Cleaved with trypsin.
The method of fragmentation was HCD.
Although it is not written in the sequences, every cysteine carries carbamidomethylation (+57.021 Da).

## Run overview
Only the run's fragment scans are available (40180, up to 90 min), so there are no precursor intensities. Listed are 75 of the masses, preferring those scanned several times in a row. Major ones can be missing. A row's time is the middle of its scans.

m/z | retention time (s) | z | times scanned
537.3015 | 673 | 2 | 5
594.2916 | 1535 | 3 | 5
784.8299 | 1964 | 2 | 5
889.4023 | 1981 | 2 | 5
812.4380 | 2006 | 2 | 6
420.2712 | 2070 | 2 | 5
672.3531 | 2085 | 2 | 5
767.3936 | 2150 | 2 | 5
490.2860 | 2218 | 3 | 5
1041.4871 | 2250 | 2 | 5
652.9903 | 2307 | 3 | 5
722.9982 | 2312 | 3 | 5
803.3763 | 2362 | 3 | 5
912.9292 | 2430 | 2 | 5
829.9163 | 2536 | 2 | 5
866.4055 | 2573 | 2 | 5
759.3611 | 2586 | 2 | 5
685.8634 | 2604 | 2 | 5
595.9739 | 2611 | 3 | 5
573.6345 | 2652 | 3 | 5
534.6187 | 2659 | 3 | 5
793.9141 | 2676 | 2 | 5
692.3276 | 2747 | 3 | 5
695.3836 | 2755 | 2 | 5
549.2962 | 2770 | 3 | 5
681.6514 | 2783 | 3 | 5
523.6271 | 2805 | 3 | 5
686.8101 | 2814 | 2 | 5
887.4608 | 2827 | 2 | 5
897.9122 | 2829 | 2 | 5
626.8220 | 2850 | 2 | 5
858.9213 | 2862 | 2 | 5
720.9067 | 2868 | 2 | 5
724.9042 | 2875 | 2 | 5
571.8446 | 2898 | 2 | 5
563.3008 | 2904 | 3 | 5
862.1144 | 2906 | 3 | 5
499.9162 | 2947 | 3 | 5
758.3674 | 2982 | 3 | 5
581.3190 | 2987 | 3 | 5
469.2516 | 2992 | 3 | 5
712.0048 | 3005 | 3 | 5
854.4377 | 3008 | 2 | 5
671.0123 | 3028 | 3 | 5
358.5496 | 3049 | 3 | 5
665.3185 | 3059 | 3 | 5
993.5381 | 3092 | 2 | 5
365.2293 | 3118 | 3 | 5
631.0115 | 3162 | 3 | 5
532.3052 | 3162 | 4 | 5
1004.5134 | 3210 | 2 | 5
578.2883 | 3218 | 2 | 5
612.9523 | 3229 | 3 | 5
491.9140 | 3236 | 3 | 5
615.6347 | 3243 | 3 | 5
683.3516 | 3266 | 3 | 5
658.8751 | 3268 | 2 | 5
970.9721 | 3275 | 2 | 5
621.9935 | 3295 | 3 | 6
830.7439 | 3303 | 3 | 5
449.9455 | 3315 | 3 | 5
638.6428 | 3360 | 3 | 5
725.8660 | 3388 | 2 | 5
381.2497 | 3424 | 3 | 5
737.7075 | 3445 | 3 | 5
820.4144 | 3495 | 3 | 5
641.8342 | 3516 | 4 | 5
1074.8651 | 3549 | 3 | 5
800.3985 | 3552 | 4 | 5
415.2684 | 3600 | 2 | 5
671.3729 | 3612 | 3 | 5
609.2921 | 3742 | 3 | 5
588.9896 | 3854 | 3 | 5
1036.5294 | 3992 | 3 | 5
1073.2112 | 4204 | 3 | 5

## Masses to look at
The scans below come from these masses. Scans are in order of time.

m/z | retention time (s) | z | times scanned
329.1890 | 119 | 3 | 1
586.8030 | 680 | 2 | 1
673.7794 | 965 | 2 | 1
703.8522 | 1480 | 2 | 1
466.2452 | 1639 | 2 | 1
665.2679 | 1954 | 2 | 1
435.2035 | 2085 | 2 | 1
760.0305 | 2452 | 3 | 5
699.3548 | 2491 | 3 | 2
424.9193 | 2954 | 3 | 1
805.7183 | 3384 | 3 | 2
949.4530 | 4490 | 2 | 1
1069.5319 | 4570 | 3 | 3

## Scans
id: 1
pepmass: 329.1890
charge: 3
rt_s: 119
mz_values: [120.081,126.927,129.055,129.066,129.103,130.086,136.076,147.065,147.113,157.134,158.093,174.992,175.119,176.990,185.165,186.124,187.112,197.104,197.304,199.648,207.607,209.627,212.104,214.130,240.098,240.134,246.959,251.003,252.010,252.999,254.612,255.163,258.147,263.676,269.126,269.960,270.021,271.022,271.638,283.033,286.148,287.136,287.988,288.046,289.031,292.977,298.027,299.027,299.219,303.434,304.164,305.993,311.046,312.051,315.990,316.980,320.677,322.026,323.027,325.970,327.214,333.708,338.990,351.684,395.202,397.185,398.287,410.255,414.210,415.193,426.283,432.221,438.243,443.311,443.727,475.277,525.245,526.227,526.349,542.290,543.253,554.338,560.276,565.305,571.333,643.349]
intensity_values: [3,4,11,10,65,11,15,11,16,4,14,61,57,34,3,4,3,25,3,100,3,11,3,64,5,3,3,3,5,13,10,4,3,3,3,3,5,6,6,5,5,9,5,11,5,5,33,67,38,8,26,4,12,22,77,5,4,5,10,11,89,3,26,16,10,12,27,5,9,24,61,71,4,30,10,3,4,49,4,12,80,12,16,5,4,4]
Best match: GRLVQQER
Probability correct: 0.99
Fragment annotation: 158.093 -> y1-NH3, 175.119 -> y1, 197.104 -> b2-NH3, 207.607 -> y3-H2O²⁺, 214.130 -> b2, 258.147 -> y6³⁺, 271.638 -> y4-H2O²⁺, 286.148 -> y2-H2O, 287.136 -> y2-NH3, 299.219 -> a3, 304.164 -> y2, 327.214 -> b3, 398.287 -> a4, 414.210 -> y3-H2O, 415.193 -> y3-NH3, 426.283 -> b4, 432.221 -> y3, 526.349 -> a5, 543.253 -> y4-NH3, 554.338 -> b5, 560.276 -> y4

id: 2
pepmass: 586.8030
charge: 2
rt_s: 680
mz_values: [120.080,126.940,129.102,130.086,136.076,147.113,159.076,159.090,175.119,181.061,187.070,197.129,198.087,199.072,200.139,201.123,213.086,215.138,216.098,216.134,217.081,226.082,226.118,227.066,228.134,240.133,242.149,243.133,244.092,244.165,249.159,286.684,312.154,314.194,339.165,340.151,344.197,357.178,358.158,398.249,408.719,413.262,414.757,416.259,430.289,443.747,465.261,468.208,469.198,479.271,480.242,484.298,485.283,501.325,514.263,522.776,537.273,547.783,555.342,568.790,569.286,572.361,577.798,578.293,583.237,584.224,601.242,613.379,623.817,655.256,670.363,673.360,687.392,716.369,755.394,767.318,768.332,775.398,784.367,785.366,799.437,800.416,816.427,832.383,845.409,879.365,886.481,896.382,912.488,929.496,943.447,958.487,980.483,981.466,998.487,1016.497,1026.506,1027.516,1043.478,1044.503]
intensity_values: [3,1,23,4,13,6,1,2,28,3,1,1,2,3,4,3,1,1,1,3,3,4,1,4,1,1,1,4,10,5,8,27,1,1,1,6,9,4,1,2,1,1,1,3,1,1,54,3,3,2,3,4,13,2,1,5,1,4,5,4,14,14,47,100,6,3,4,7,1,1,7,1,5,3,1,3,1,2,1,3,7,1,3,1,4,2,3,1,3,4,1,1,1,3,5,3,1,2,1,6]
Best match: QDLEDAAVRR
Probability correct: 0.99
Fragment annotation: 159.076 -> internal DA-CO, 175.119 -> y1, 187.070 -> internal DA, 215.138 -> internal LE-CO, 216.098 -> a2, 226.082 -> b2-H2O, 227.066 -> b2-NH3, 242.149 -> internal AAV, 243.133 -> internal LE, 244.092 -> b2, 286.684 -> y5²⁺, 314.194 -> y2-NH3, 339.165 -> b3-H2O, 340.151 -> b3-NH3, 344.197 -> y6²⁺, 357.178 -> b3, 358.158 -> internal DLE, 398.249 -> internal AAVR, 408.719 -> y7²⁺, 413.262 -> y3-NH3, 430.289 -> y3, 465.261 -> y8²⁺, 468.208 -> b4-H2O, 469.198 -> b4-NH3, 484.298 -> y4-NH3, 501.325 -> y4, 514.263 -> y9-NH3²⁺, 522.776 -> y9²⁺, 555.342 -> y5-NH3, 572.361 -> y5, 577.798 -> p-H2O²⁺, 578.293 -> p-NH3²⁺, 583.237 -> b5-H2O, 584.224 -> b5-NH3, 601.242 -> b5, 655.256 -> b6-NH3, 670.363 -> y6-NH3, 687.392 -> y6, 816.427 -> y7, 912.488 -> y8-NH3, 980.483 -> b9-H2O, 981.466 -> b9-NH3, 998.487 -> b9, 1027.516 -> y9-NH3

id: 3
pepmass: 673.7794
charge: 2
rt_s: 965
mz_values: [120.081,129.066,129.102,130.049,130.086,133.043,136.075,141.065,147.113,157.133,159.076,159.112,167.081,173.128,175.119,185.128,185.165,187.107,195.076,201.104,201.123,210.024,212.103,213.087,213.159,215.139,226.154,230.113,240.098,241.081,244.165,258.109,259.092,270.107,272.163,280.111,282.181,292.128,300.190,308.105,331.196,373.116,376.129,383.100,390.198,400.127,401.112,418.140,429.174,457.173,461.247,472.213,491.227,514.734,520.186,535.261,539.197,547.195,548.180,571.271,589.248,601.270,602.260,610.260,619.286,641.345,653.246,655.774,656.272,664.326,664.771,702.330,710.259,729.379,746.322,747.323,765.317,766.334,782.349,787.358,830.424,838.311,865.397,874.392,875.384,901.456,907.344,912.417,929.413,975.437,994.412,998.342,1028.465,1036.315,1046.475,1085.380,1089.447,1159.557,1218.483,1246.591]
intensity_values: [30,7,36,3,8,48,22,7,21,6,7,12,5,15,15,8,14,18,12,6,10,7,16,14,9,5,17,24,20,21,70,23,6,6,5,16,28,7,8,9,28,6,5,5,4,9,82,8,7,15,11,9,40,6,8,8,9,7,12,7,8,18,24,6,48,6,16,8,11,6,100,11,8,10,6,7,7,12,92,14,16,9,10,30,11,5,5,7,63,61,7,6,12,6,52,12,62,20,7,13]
Best match: QECFYQCSPK
Probability correct: 0.99
Fragment annotation: 120.081 -> imm. F, 129.102 -> y1-H2O, 130.086 -> y1-NH3, 133.043 -> imm. C(cam), 136.075 -> imm. Y, 147.113 -> y1, 226.154 -> y2-H2O, 230.113 -> a2, 240.098 -> b2-H2O, 241.081 -> b2-NH3, 244.165 -> y2, 258.109 -> b2, 280.111 -> internal CF-CO, 292.128 -> internal YQ, 308.105 -> internal CF, 331.196 -> y3, 376.129 -> internal QCS, 400.127 -> b3-H2O, 401.112 -> b3-NH3, 418.140 -> b3, 491.227 -> y4, 547.195 -> b4-H2O, 548.180 -> b4-NH3, 601.270 -> y5-H2O, 602.260 -> y5-NH3, 619.286 -> y5, 664.771 -> p-H2O²⁺, 710.259 -> b5-H2O, 765.317 -> y6-NH3, 782.349 -> y6, 838.311 -> b6-H2O, 929.413 -> y7, 998.342 -> b7-H2O, 1085.380 -> b8-H2O, 1089.447 -> y8, 1218.483 -> y9

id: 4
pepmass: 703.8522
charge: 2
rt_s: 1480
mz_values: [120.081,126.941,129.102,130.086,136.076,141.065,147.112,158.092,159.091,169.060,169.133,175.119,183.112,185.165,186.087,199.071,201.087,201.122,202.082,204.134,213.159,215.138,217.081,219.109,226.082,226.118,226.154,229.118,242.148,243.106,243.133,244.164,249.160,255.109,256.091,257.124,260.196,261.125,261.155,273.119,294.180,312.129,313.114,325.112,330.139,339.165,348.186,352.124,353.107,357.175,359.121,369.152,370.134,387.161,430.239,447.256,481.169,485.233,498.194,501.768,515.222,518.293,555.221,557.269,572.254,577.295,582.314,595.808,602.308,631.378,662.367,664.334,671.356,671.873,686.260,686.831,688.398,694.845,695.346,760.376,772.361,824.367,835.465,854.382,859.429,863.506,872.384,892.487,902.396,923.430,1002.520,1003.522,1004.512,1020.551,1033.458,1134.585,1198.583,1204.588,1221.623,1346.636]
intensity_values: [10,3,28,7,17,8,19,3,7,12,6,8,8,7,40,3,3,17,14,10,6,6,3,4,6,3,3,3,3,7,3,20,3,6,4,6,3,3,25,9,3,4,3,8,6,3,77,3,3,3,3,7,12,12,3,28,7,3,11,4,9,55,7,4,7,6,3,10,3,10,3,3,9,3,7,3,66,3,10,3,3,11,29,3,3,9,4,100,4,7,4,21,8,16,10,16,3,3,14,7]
Best match: ANSNQGFGIAVSGGK
Probability correct: 0.99
Fragment annotation: 120.081 -> imm. F, 129.102 -> y1-H2O, 130.086 -> y1-NH3, 147.112 -> y1, 158.092 -> a2, 169.060 -> b2-NH3, 186.087 -> b2, 202.082 -> internal NS, 204.134 -> y2, 242.148 -> internal GIA, 243.106 -> internal NQ, 255.109 -> b3-H2O, 256.091 -> b3-NH3, 261.155 -> y3, 273.119 -> b3, 312.129 -> internal SNQ-H2O, 330.139 -> internal SNQ, 348.186 -> y4, 369.152 -> b4-H2O, 370.134 -> b4-NH3, 387.161 -> b4, 447.256 -> y5, 498.194 -> b5-NH3, 501.768 -> y11-H2O²⁺, 515.222 -> b5, 518.293 -> y6, 555.221 -> b6-NH3, 602.308 -> y13-H2O²⁺, 631.378 -> y7, 688.398 -> y8, 694.845 -> p-H2O²⁺, 695.346 -> p-NH3²⁺, 835.465 -> y9, 872.384 -> b9-NH3, 892.487 -> y10, 1003.522 -> y11-NH3, 1020.551 -> y11, 1134.585 -> y12, 1204.588 -> y13-NH3, 1221.623 -> y13

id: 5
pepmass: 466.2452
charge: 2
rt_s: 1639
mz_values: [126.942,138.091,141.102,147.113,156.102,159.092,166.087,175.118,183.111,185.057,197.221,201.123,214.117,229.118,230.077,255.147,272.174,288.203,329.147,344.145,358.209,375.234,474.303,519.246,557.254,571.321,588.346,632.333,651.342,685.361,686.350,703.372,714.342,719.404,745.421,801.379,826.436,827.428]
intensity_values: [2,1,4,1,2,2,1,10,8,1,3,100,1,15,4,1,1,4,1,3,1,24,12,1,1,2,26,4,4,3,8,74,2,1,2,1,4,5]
Best match: DLDNVSIR
Probability correct: 0.99
Fragment annotation: 175.118 -> y1, 201.123 -> a2, 214.117 -> internal NV, 229.118 -> b2, 230.077 -> internal DN, 288.203 -> y2, 329.147 -> internal DNV, 344.145 -> b3, 358.209 -> y3-NH3, 375.234 -> y3, 474.303 -> y4, 557.254 -> b5, 571.321 -> y5-NH3, 588.346 -> y5, 685.361 -> y6-H2O, 686.350 -> y6-NH3, 703.372 -> y6

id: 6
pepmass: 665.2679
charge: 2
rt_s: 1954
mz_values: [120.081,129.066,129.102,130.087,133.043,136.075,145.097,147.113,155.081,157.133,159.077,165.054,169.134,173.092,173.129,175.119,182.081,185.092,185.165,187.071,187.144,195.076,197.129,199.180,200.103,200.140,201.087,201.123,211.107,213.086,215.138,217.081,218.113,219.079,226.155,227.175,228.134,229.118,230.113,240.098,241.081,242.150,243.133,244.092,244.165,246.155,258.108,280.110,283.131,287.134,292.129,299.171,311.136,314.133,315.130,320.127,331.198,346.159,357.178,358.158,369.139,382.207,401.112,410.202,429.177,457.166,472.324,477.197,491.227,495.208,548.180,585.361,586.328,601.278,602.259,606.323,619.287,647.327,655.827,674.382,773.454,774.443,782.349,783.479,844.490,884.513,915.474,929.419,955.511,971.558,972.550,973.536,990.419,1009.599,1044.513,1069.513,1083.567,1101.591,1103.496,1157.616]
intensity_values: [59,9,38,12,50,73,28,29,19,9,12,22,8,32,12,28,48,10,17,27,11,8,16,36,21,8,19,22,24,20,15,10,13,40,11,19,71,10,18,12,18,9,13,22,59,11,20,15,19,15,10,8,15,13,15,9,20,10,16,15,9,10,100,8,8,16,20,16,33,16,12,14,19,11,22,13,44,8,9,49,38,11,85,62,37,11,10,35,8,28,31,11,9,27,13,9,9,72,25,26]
Against scan 3, this peptide measures about 17.02 Da lighter. The peaks in common include scan 3's y1, y2, y3, y4, y5, y6 and y7. Shifted by that mass: scan 3's b2 to 241.081, b3 to 401.112.
Best match: [-17.0265]-QECFYQCSPK
Probability correct: 0.99
Fragment annotation: 120.081 -> imm. F, 129.102 -> y1-H2O, 130.087 -> y1-NH3, 133.043 -> imm. C(cam), 136.075 -> imm. Y, 147.113 -> y1, 213.086 -> a2, 226.155 -> y2-H2O, 241.081 -> b2, 244.165 -> y2, 331.198 -> y3, 401.112 -> b3, 491.227 -> y4, 548.180 -> b4, 601.278 -> y5-H2O, 602.259 -> y5-NH3, 619.287 -> y5, 782.349 -> y6, 929.419 -> y7

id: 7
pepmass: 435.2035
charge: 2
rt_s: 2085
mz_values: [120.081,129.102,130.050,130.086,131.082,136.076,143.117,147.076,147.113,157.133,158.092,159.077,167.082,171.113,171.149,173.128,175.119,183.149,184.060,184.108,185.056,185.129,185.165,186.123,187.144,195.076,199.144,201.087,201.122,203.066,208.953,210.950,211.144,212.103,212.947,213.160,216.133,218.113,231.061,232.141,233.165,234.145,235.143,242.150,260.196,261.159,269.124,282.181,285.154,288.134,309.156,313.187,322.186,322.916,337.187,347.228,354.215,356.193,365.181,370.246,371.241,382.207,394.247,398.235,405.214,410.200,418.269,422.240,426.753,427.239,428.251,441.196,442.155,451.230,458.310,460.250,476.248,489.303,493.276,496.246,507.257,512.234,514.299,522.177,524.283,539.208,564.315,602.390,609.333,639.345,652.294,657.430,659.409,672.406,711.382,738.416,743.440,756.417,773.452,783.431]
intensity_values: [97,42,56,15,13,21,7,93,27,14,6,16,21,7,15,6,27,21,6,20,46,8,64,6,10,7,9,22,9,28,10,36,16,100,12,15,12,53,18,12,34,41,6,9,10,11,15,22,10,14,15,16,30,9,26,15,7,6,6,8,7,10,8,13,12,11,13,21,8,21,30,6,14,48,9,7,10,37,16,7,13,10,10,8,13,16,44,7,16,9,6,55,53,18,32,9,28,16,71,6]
Best match: DDPNPLAQ
Probability correct: 0.95
Fragment annotation: 130.050 -> y1-NH3, 147.076 -> y1, 201.087 -> y2-NH3, 203.066 -> a2, 218.113 -> y2, 231.061 -> b2, 313.187 -> y3-H2O, 428.251 -> y4, 442.155 -> b4, 539.208 -> b5, 639.345 -> y6, 652.294 -> b6

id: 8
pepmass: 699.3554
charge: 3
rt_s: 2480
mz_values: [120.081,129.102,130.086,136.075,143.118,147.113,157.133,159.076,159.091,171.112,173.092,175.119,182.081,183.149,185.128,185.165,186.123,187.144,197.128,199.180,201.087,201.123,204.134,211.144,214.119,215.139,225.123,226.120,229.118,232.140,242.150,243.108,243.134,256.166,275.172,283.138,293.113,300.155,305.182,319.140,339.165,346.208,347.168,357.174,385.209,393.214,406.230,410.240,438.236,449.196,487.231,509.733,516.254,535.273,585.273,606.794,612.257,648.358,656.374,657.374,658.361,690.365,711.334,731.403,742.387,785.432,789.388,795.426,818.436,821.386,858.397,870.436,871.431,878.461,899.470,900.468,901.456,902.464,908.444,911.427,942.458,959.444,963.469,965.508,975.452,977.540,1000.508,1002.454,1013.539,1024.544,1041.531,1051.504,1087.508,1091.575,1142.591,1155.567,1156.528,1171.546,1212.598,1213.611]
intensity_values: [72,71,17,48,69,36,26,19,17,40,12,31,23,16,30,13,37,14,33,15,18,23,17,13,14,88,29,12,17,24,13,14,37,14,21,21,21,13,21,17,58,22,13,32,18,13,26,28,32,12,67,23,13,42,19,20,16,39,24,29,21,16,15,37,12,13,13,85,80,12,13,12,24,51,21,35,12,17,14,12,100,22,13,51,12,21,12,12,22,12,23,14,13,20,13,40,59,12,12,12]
Best match: AVNQDKTNM[+15.9949]LFSGTNIAAGK
Probability correct: 0.99
Fragment annotation: 120.081 -> imm. F, 129.102 -> y1-H2O, 130.086 -> y1-NH3, 143.118 -> a2, 147.113 -> y1, 171.112 -> b2, 186.123 -> y2-H2O, 204.134 -> y2, 256.166 -> internal IAA, 275.172 -> y3, 346.208 -> y4, 509.733 -> b9²⁺, 656.374 -> y7-H2O, 731.403 -> y8, 818.436 -> y9, 871.431 -> b8, 963.469 -> y18²⁺, 965.508 -> y10

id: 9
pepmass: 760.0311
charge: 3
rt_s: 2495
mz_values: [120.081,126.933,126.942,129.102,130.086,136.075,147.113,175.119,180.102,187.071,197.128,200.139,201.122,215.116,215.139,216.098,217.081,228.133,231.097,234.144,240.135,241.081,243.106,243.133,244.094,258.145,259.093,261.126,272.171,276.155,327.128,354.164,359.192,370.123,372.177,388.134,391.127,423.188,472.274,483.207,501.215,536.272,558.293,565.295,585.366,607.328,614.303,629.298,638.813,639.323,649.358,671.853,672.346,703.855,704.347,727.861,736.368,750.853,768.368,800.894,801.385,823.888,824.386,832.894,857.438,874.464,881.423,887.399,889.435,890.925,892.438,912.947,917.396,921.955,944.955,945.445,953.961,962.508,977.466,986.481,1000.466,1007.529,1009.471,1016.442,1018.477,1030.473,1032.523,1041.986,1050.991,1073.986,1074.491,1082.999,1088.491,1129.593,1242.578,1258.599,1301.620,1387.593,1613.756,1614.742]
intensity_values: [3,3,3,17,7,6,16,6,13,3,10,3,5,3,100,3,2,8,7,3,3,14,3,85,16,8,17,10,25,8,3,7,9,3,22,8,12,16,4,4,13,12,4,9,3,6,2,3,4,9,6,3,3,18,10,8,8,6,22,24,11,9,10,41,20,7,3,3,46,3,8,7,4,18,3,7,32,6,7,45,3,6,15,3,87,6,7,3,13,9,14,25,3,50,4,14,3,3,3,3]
Best match: LEEELEEERTQNELLM[+15.9949]EK
Probability correct: 0.99
Fragment annotation: 129.102 -> y1-H2O, 130.086 -> y1-NH3, 147.113 -> y1, 215.139 -> a2, 216.098 -> internal NE-CO, 231.097 -> internal EE-CO, 241.081 -> internal EE-H2O, 243.133 -> b2, 244.094 -> internal NE, 258.145 -> y2-H2O, 259.093 -> internal EE, 261.126 -> internal LM[+15.9949], 276.155 -> y2, 354.164 -> b3-H2O, 359.192 -> y3-CH4SO, 370.123 -> internal EEE-H2O, 372.177 -> b3, 388.134 -> internal EEE, 423.188 -> y3, 472.274 -> y4-CH4SO, 483.207 -> b4-H2O, 501.215 -> b4, 536.272 -> y4, 607.328 -> y10-CH4SO²⁺, 614.303 -> b5, 639.323 -> y10²⁺, 649.358 -> y5, 671.853 -> y11-CH4SO²⁺, 703.855 -> y11²⁺, 736.368 -> y12-CH4SO²⁺, 750.853 -> b12²⁺, 768.368 -> y12²⁺, 800.894 -> y13-CH4SO²⁺, 823.888 -> y13-H2O²⁺, 824.386 -> y13-NH3²⁺, 832.894 -> y13²⁺, 857.438 -> y14-CH4SO²⁺, 889.435 -> y14²⁺, 892.438 -> y7, 921.955 -> y15-CH4SO²⁺, 944.955 -> y15-H2O²⁺, 945.445 -> y15-NH3²⁺, 953.961 -> y15²⁺, 986.481 -> y16-CH4SO²⁺, 1009.471 -> y16-H2O²⁺, 1018.477 -> y16²⁺, 1073.986 -> y17-H2O²⁺, 1074.491 -> y17-NH3²⁺, 1082.999 -> y17²⁺, 1258.599 -> b10

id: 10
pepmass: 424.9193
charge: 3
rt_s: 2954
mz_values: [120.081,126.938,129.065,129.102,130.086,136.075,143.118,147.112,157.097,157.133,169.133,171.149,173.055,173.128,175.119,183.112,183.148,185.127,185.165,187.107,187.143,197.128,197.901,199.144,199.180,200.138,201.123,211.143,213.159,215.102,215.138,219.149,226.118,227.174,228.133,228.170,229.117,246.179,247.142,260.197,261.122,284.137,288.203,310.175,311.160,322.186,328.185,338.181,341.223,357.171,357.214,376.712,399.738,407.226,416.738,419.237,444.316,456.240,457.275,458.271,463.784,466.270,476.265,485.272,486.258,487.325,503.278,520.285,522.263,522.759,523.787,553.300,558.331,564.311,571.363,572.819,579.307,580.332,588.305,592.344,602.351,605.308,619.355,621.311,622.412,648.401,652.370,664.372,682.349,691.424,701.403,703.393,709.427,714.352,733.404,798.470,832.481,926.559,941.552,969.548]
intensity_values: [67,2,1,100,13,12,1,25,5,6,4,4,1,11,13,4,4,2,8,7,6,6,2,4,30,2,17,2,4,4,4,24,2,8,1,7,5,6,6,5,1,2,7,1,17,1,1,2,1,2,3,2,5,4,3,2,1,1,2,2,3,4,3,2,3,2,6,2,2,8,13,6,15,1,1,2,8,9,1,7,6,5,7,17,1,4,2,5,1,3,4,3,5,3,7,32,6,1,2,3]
Best match: IIDVVKESLEK
Probability correct: 0.98
Fragment annotation: 129.102 -> y1-H2O, 130.086 -> y1-NH3, 147.112 -> y1, 199.180 -> a2, 227.174 -> b2, 416.738 -> y7²⁺, 419.237 -> p-NH3³⁺, 457.275 -> y8-H2O²⁺, 466.270 -> y8²⁺, 476.265 -> y4, 523.787 -> y9²⁺, 580.332 -> y10²⁺, 605.308 -> y5, 733.404 -> y6, 832.481 -> y7

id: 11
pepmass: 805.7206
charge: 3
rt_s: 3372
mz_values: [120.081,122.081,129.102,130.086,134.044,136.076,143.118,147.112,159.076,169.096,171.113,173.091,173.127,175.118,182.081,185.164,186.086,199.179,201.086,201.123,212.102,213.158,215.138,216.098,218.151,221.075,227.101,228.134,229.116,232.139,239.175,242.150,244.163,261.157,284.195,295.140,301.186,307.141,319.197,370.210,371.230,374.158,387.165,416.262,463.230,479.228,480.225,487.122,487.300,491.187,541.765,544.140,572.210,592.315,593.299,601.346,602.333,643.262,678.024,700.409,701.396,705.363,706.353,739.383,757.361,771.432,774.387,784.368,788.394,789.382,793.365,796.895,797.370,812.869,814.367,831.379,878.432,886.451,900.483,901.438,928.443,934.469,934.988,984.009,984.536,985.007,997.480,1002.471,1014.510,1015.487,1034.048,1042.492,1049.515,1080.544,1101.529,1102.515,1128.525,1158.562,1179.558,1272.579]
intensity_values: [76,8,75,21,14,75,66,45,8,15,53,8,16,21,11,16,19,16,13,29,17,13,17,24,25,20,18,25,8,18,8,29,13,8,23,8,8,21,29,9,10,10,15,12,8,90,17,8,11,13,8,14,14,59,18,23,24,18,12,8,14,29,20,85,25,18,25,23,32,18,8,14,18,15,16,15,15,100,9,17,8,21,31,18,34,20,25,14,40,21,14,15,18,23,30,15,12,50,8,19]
Best match: GILSM[+15.9949]ANAGPNTNGSQFFICTAK
Probability correct: 0.99
Fragment annotation: 120.081 -> imm. F, 129.102 -> y1-H2O, 130.086 -> y1-NH3, 143.118 -> a2, 147.112 -> y1, 171.113 -> b2, 173.091 -> internal TA, 186.086 -> internal AN, 201.123 -> y2-NH3, 212.102 -> internal PN, 216.098 -> internal NT, 218.151 -> y2, 261.157 -> internal FI, 284.195 -> b3, 301.186 -> y3-H2O, 319.197 -> y3, 371.230 -> b4, 387.165 -> internal NTNG, 479.228 -> y4, 592.315 -> y5, 739.383 -> y6, 757.361 -> b8-NH3, 774.387 -> b8, 784.368 -> y14-NH3²⁺, 812.869 -> y15-NH3²⁺, 814.367 -> b9-NH3, 886.451 -> y7, 928.443 -> b10, 997.480 -> y8-NH3, 1014.510 -> y8, 1042.492 -> b11, 1101.529 -> y9, 1158.562 -> y10, 1179.558 -> y22²⁺, 1272.579 -> y11

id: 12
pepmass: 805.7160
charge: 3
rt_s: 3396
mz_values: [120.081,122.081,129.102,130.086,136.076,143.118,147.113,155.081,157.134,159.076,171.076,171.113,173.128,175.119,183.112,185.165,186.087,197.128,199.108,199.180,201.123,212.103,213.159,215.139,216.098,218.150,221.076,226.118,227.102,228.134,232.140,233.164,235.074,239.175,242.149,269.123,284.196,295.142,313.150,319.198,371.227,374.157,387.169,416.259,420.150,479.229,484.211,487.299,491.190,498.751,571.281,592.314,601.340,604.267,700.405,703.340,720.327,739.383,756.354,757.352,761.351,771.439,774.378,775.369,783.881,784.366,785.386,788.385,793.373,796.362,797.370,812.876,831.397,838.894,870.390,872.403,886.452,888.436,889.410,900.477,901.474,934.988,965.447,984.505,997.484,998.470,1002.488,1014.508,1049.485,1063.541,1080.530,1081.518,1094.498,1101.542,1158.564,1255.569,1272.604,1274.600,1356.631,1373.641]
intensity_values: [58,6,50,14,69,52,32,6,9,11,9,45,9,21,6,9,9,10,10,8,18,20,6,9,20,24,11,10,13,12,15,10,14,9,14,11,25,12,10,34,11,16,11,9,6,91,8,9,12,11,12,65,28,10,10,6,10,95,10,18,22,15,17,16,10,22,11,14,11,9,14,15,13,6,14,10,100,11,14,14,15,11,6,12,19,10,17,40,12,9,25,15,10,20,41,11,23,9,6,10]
The same precursor as scan 11 and at about the same time. Shared peaks include that scan's y4, y5, y6, y7, y8, y9, y10 and y11.
Best match: GILSM[+15.9949]ANAGPNTNGSQFFICTAK
Probability correct: 0.99
Fragment annotation: 120.081 -> imm. F, 129.102 -> y1-H2O, 130.086 -> y1-NH3, 143.118 -> a2, 147.113 -> y1, 155.081 -> internal GP, 171.113 -> b2, 186.087 -> internal AN, 201.123 -> y2-NH3, 212.103 -> internal PN, 216.098 -> internal NT, 218.150 -> y2, 226.118 -> internal AGP, 235.074 -> internal SM[+15.9949], 269.123 -> internal GPN, 284.196 -> b3, 295.142 -> internal FF, 313.150 -> internal PNT, 319.198 -> y3, 371.227 -> b4, 479.229 -> y4, 498.751 -> y8-H2O²⁺, 592.314 -> y5, 703.340 -> b7, 739.383 -> y6, 757.352 -> b8-NH3, 774.378 -> b8, 783.881 -> y14-H2O²⁺, 784.366 -> y14-NH3²⁺, 812.876 -> y15-NH3²⁺, 831.397 -> b9, 886.452 -> y7, 997.484 -> y8-NH3, 1014.508 -> y8, 1101.542 -> y9, 1158.564 -> y10, 1255.569 -> y11-NH3, 1272.604 -> y11, 1356.631 -> y12-NH3, 1373.641 -> y12

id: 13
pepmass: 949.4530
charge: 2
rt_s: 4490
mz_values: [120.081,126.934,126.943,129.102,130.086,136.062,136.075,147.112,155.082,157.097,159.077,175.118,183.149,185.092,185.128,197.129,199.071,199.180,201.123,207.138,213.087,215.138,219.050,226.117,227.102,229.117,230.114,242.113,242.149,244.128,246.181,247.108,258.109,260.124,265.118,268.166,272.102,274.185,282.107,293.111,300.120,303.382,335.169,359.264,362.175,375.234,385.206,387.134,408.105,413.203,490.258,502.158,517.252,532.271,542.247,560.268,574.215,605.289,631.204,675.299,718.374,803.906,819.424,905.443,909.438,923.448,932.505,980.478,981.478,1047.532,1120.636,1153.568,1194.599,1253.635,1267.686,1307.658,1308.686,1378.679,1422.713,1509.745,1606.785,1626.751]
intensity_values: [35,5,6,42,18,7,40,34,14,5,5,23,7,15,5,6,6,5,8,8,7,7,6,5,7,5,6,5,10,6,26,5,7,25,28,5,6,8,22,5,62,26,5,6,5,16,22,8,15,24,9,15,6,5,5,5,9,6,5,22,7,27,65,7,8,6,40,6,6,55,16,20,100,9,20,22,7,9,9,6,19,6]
Best match: unidentified

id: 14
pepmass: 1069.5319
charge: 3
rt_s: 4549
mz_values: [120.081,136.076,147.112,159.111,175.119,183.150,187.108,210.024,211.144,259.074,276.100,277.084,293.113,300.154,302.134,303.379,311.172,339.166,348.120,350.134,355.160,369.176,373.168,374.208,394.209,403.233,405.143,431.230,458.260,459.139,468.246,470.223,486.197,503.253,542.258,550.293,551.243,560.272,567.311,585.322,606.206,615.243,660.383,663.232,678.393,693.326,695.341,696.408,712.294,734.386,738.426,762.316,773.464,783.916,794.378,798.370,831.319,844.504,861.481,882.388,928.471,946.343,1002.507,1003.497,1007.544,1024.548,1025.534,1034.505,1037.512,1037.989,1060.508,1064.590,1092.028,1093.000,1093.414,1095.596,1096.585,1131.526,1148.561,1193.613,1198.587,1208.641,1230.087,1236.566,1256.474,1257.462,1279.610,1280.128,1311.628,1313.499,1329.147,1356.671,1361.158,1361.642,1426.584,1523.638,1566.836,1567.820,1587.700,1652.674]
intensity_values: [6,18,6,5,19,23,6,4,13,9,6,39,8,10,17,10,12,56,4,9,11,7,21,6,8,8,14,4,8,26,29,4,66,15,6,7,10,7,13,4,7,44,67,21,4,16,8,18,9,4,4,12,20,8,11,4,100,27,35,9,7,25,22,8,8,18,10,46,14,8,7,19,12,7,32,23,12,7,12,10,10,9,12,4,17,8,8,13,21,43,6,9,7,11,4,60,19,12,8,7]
Best match: SVDALVYYIDPDNEEM[+15.9949]KIAYPTLLFDR
Probability correct: 0.90
Fragment annotation: 120.081 -> imm. F, 136.076 -> imm. Y, 159.111 -> a2, 175.119 -> y1, 187.108 -> b2, 300.154 -> internal DAL, 302.134 -> b3, 355.160 -> b4-H2O, 373.168 -> b4, 374.208 -> y6-NH3²⁺, 468.246 -> b5-H2O, 550.293 -> y4, 567.311 -> b6-H2O, 585.322 -> b6, 660.383 -> y11-NH3²⁺, 861.481 -> y7, 928.471 -> y15²⁺, 1002.507 -> y17-CH4SO²⁺, 1024.548 -> b9, 1034.505 -> y17²⁺, 1092.028 -> b19²⁺, 1095.596 -> y9, 1148.561 -> y19²⁺, 1230.087 -> y20²⁺, 1311.628 -> y21²⁺, 1329.147 -> b23²⁺, 1361.158 -> y22²⁺

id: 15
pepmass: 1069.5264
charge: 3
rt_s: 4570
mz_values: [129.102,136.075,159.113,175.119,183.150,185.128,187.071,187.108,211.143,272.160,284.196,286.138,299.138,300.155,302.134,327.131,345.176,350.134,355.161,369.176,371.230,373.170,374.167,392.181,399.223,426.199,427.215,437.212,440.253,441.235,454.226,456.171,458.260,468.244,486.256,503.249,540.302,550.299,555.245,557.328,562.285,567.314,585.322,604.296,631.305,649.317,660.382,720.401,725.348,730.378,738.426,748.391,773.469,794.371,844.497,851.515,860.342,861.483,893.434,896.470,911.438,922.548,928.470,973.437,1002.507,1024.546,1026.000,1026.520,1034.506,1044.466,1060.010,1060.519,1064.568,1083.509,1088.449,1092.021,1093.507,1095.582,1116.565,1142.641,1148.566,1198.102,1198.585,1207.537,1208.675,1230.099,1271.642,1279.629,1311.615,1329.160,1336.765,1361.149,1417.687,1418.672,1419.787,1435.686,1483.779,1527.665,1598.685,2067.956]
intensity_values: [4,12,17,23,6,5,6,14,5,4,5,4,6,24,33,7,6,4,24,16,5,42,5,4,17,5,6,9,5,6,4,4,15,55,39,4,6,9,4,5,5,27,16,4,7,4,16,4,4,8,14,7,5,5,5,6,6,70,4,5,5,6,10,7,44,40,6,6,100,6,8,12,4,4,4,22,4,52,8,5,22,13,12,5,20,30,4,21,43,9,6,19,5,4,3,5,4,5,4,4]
The same precursor as scan 14 and at about the same time. The peaks in common include that scan's y7, y9, y15²⁺, y17²⁺, y19²⁺, y20²⁺, y21²⁺ and y22²⁺.
Best match: SVDALVYYIDPDNEEM[+15.9949]KIAYPTLLFDR
Probability correct: 0.99
Fragment annotation: 136.075 -> imm. Y, 159.113 -> a2, 175.119 -> y1, 185.128 -> internal AL, 187.071 -> internal DA, 187.108 -> b2, 284.196 -> internal ALV, 286.138 -> internal VDA, 299.138 -> internal YY-CO, 300.155 -> internal DAL, 302.134 -> b3, 327.131 -> internal YY, 345.176 -> a4, 355.161 -> b4-H2O, 373.170 -> b4, 392.181 -> internal YID, 399.223 -> internal VDAL, 426.199 -> internal VYY, 437.212 -> y3, 456.171 -> internal PDNE, 458.260 -> a5, 468.244 -> b5-H2O, 486.256 -> b5, 550.299 -> y4, 555.245 -> internal YYID, 557.328 -> a6, 567.314 -> b6-H2O, 585.322 -> b6, 660.382 -> y11-NH3²⁺, 730.378 -> b7-H2O, 748.391 -> b7, 861.483 -> y7, 893.434 -> b8-H2O, 896.470 -> y15-CH4SO²⁺, 911.438 -> b8, 928.470 -> y15²⁺, 1002.507 -> y17-CH4SO²⁺, 1024.546 -> b9, 1026.000 -> y17-NH3²⁺, 1034.506 -> y17²⁺, 1083.509 -> b19-NH3²⁺, 1092.021 -> b19²⁺, 1095.582 -> y9, 1116.565 -> y19-CH4SO²⁺, 1148.566 -> y19²⁺, 1198.102 -> y20-CH4SO²⁺, 1208.675 -> y10, 1230.099 -> y20²⁺, 1279.629 -> y21-CH4SO²⁺, 1311.615 -> y21²⁺, 1329.160 -> b23²⁺, 1336.765 -> y11, 1361.149 -> y22²⁺, 1417.687 -> y23²⁺, 1483.779 -> y12

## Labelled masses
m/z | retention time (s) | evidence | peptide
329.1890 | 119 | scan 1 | GRLVQQER
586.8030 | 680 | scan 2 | QDLEDAAVRR
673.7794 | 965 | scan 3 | QECFYQCSPK
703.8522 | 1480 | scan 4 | ANSNQGFGIAVSGGK
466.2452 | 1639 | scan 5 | DLDNVSIR
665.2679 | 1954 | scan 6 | [-17.0265]-QECFYQCSPK
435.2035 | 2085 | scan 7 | DDPNPLAQ
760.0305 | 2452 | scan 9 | LEEELEEERTQNELLM[+15.9949]EK
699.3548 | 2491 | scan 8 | AVNQDKTNM[+15.9949]LFSGTNIAAGK
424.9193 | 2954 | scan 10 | IIDVVKESLEK
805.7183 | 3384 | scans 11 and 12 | GILSM[+15.9949]ANAGPNTNGSQFFICTAK
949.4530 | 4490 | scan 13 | no label
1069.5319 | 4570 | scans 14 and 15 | SVDALVYYIDPDNEEM[+15.9949]KIAYPTLLFDR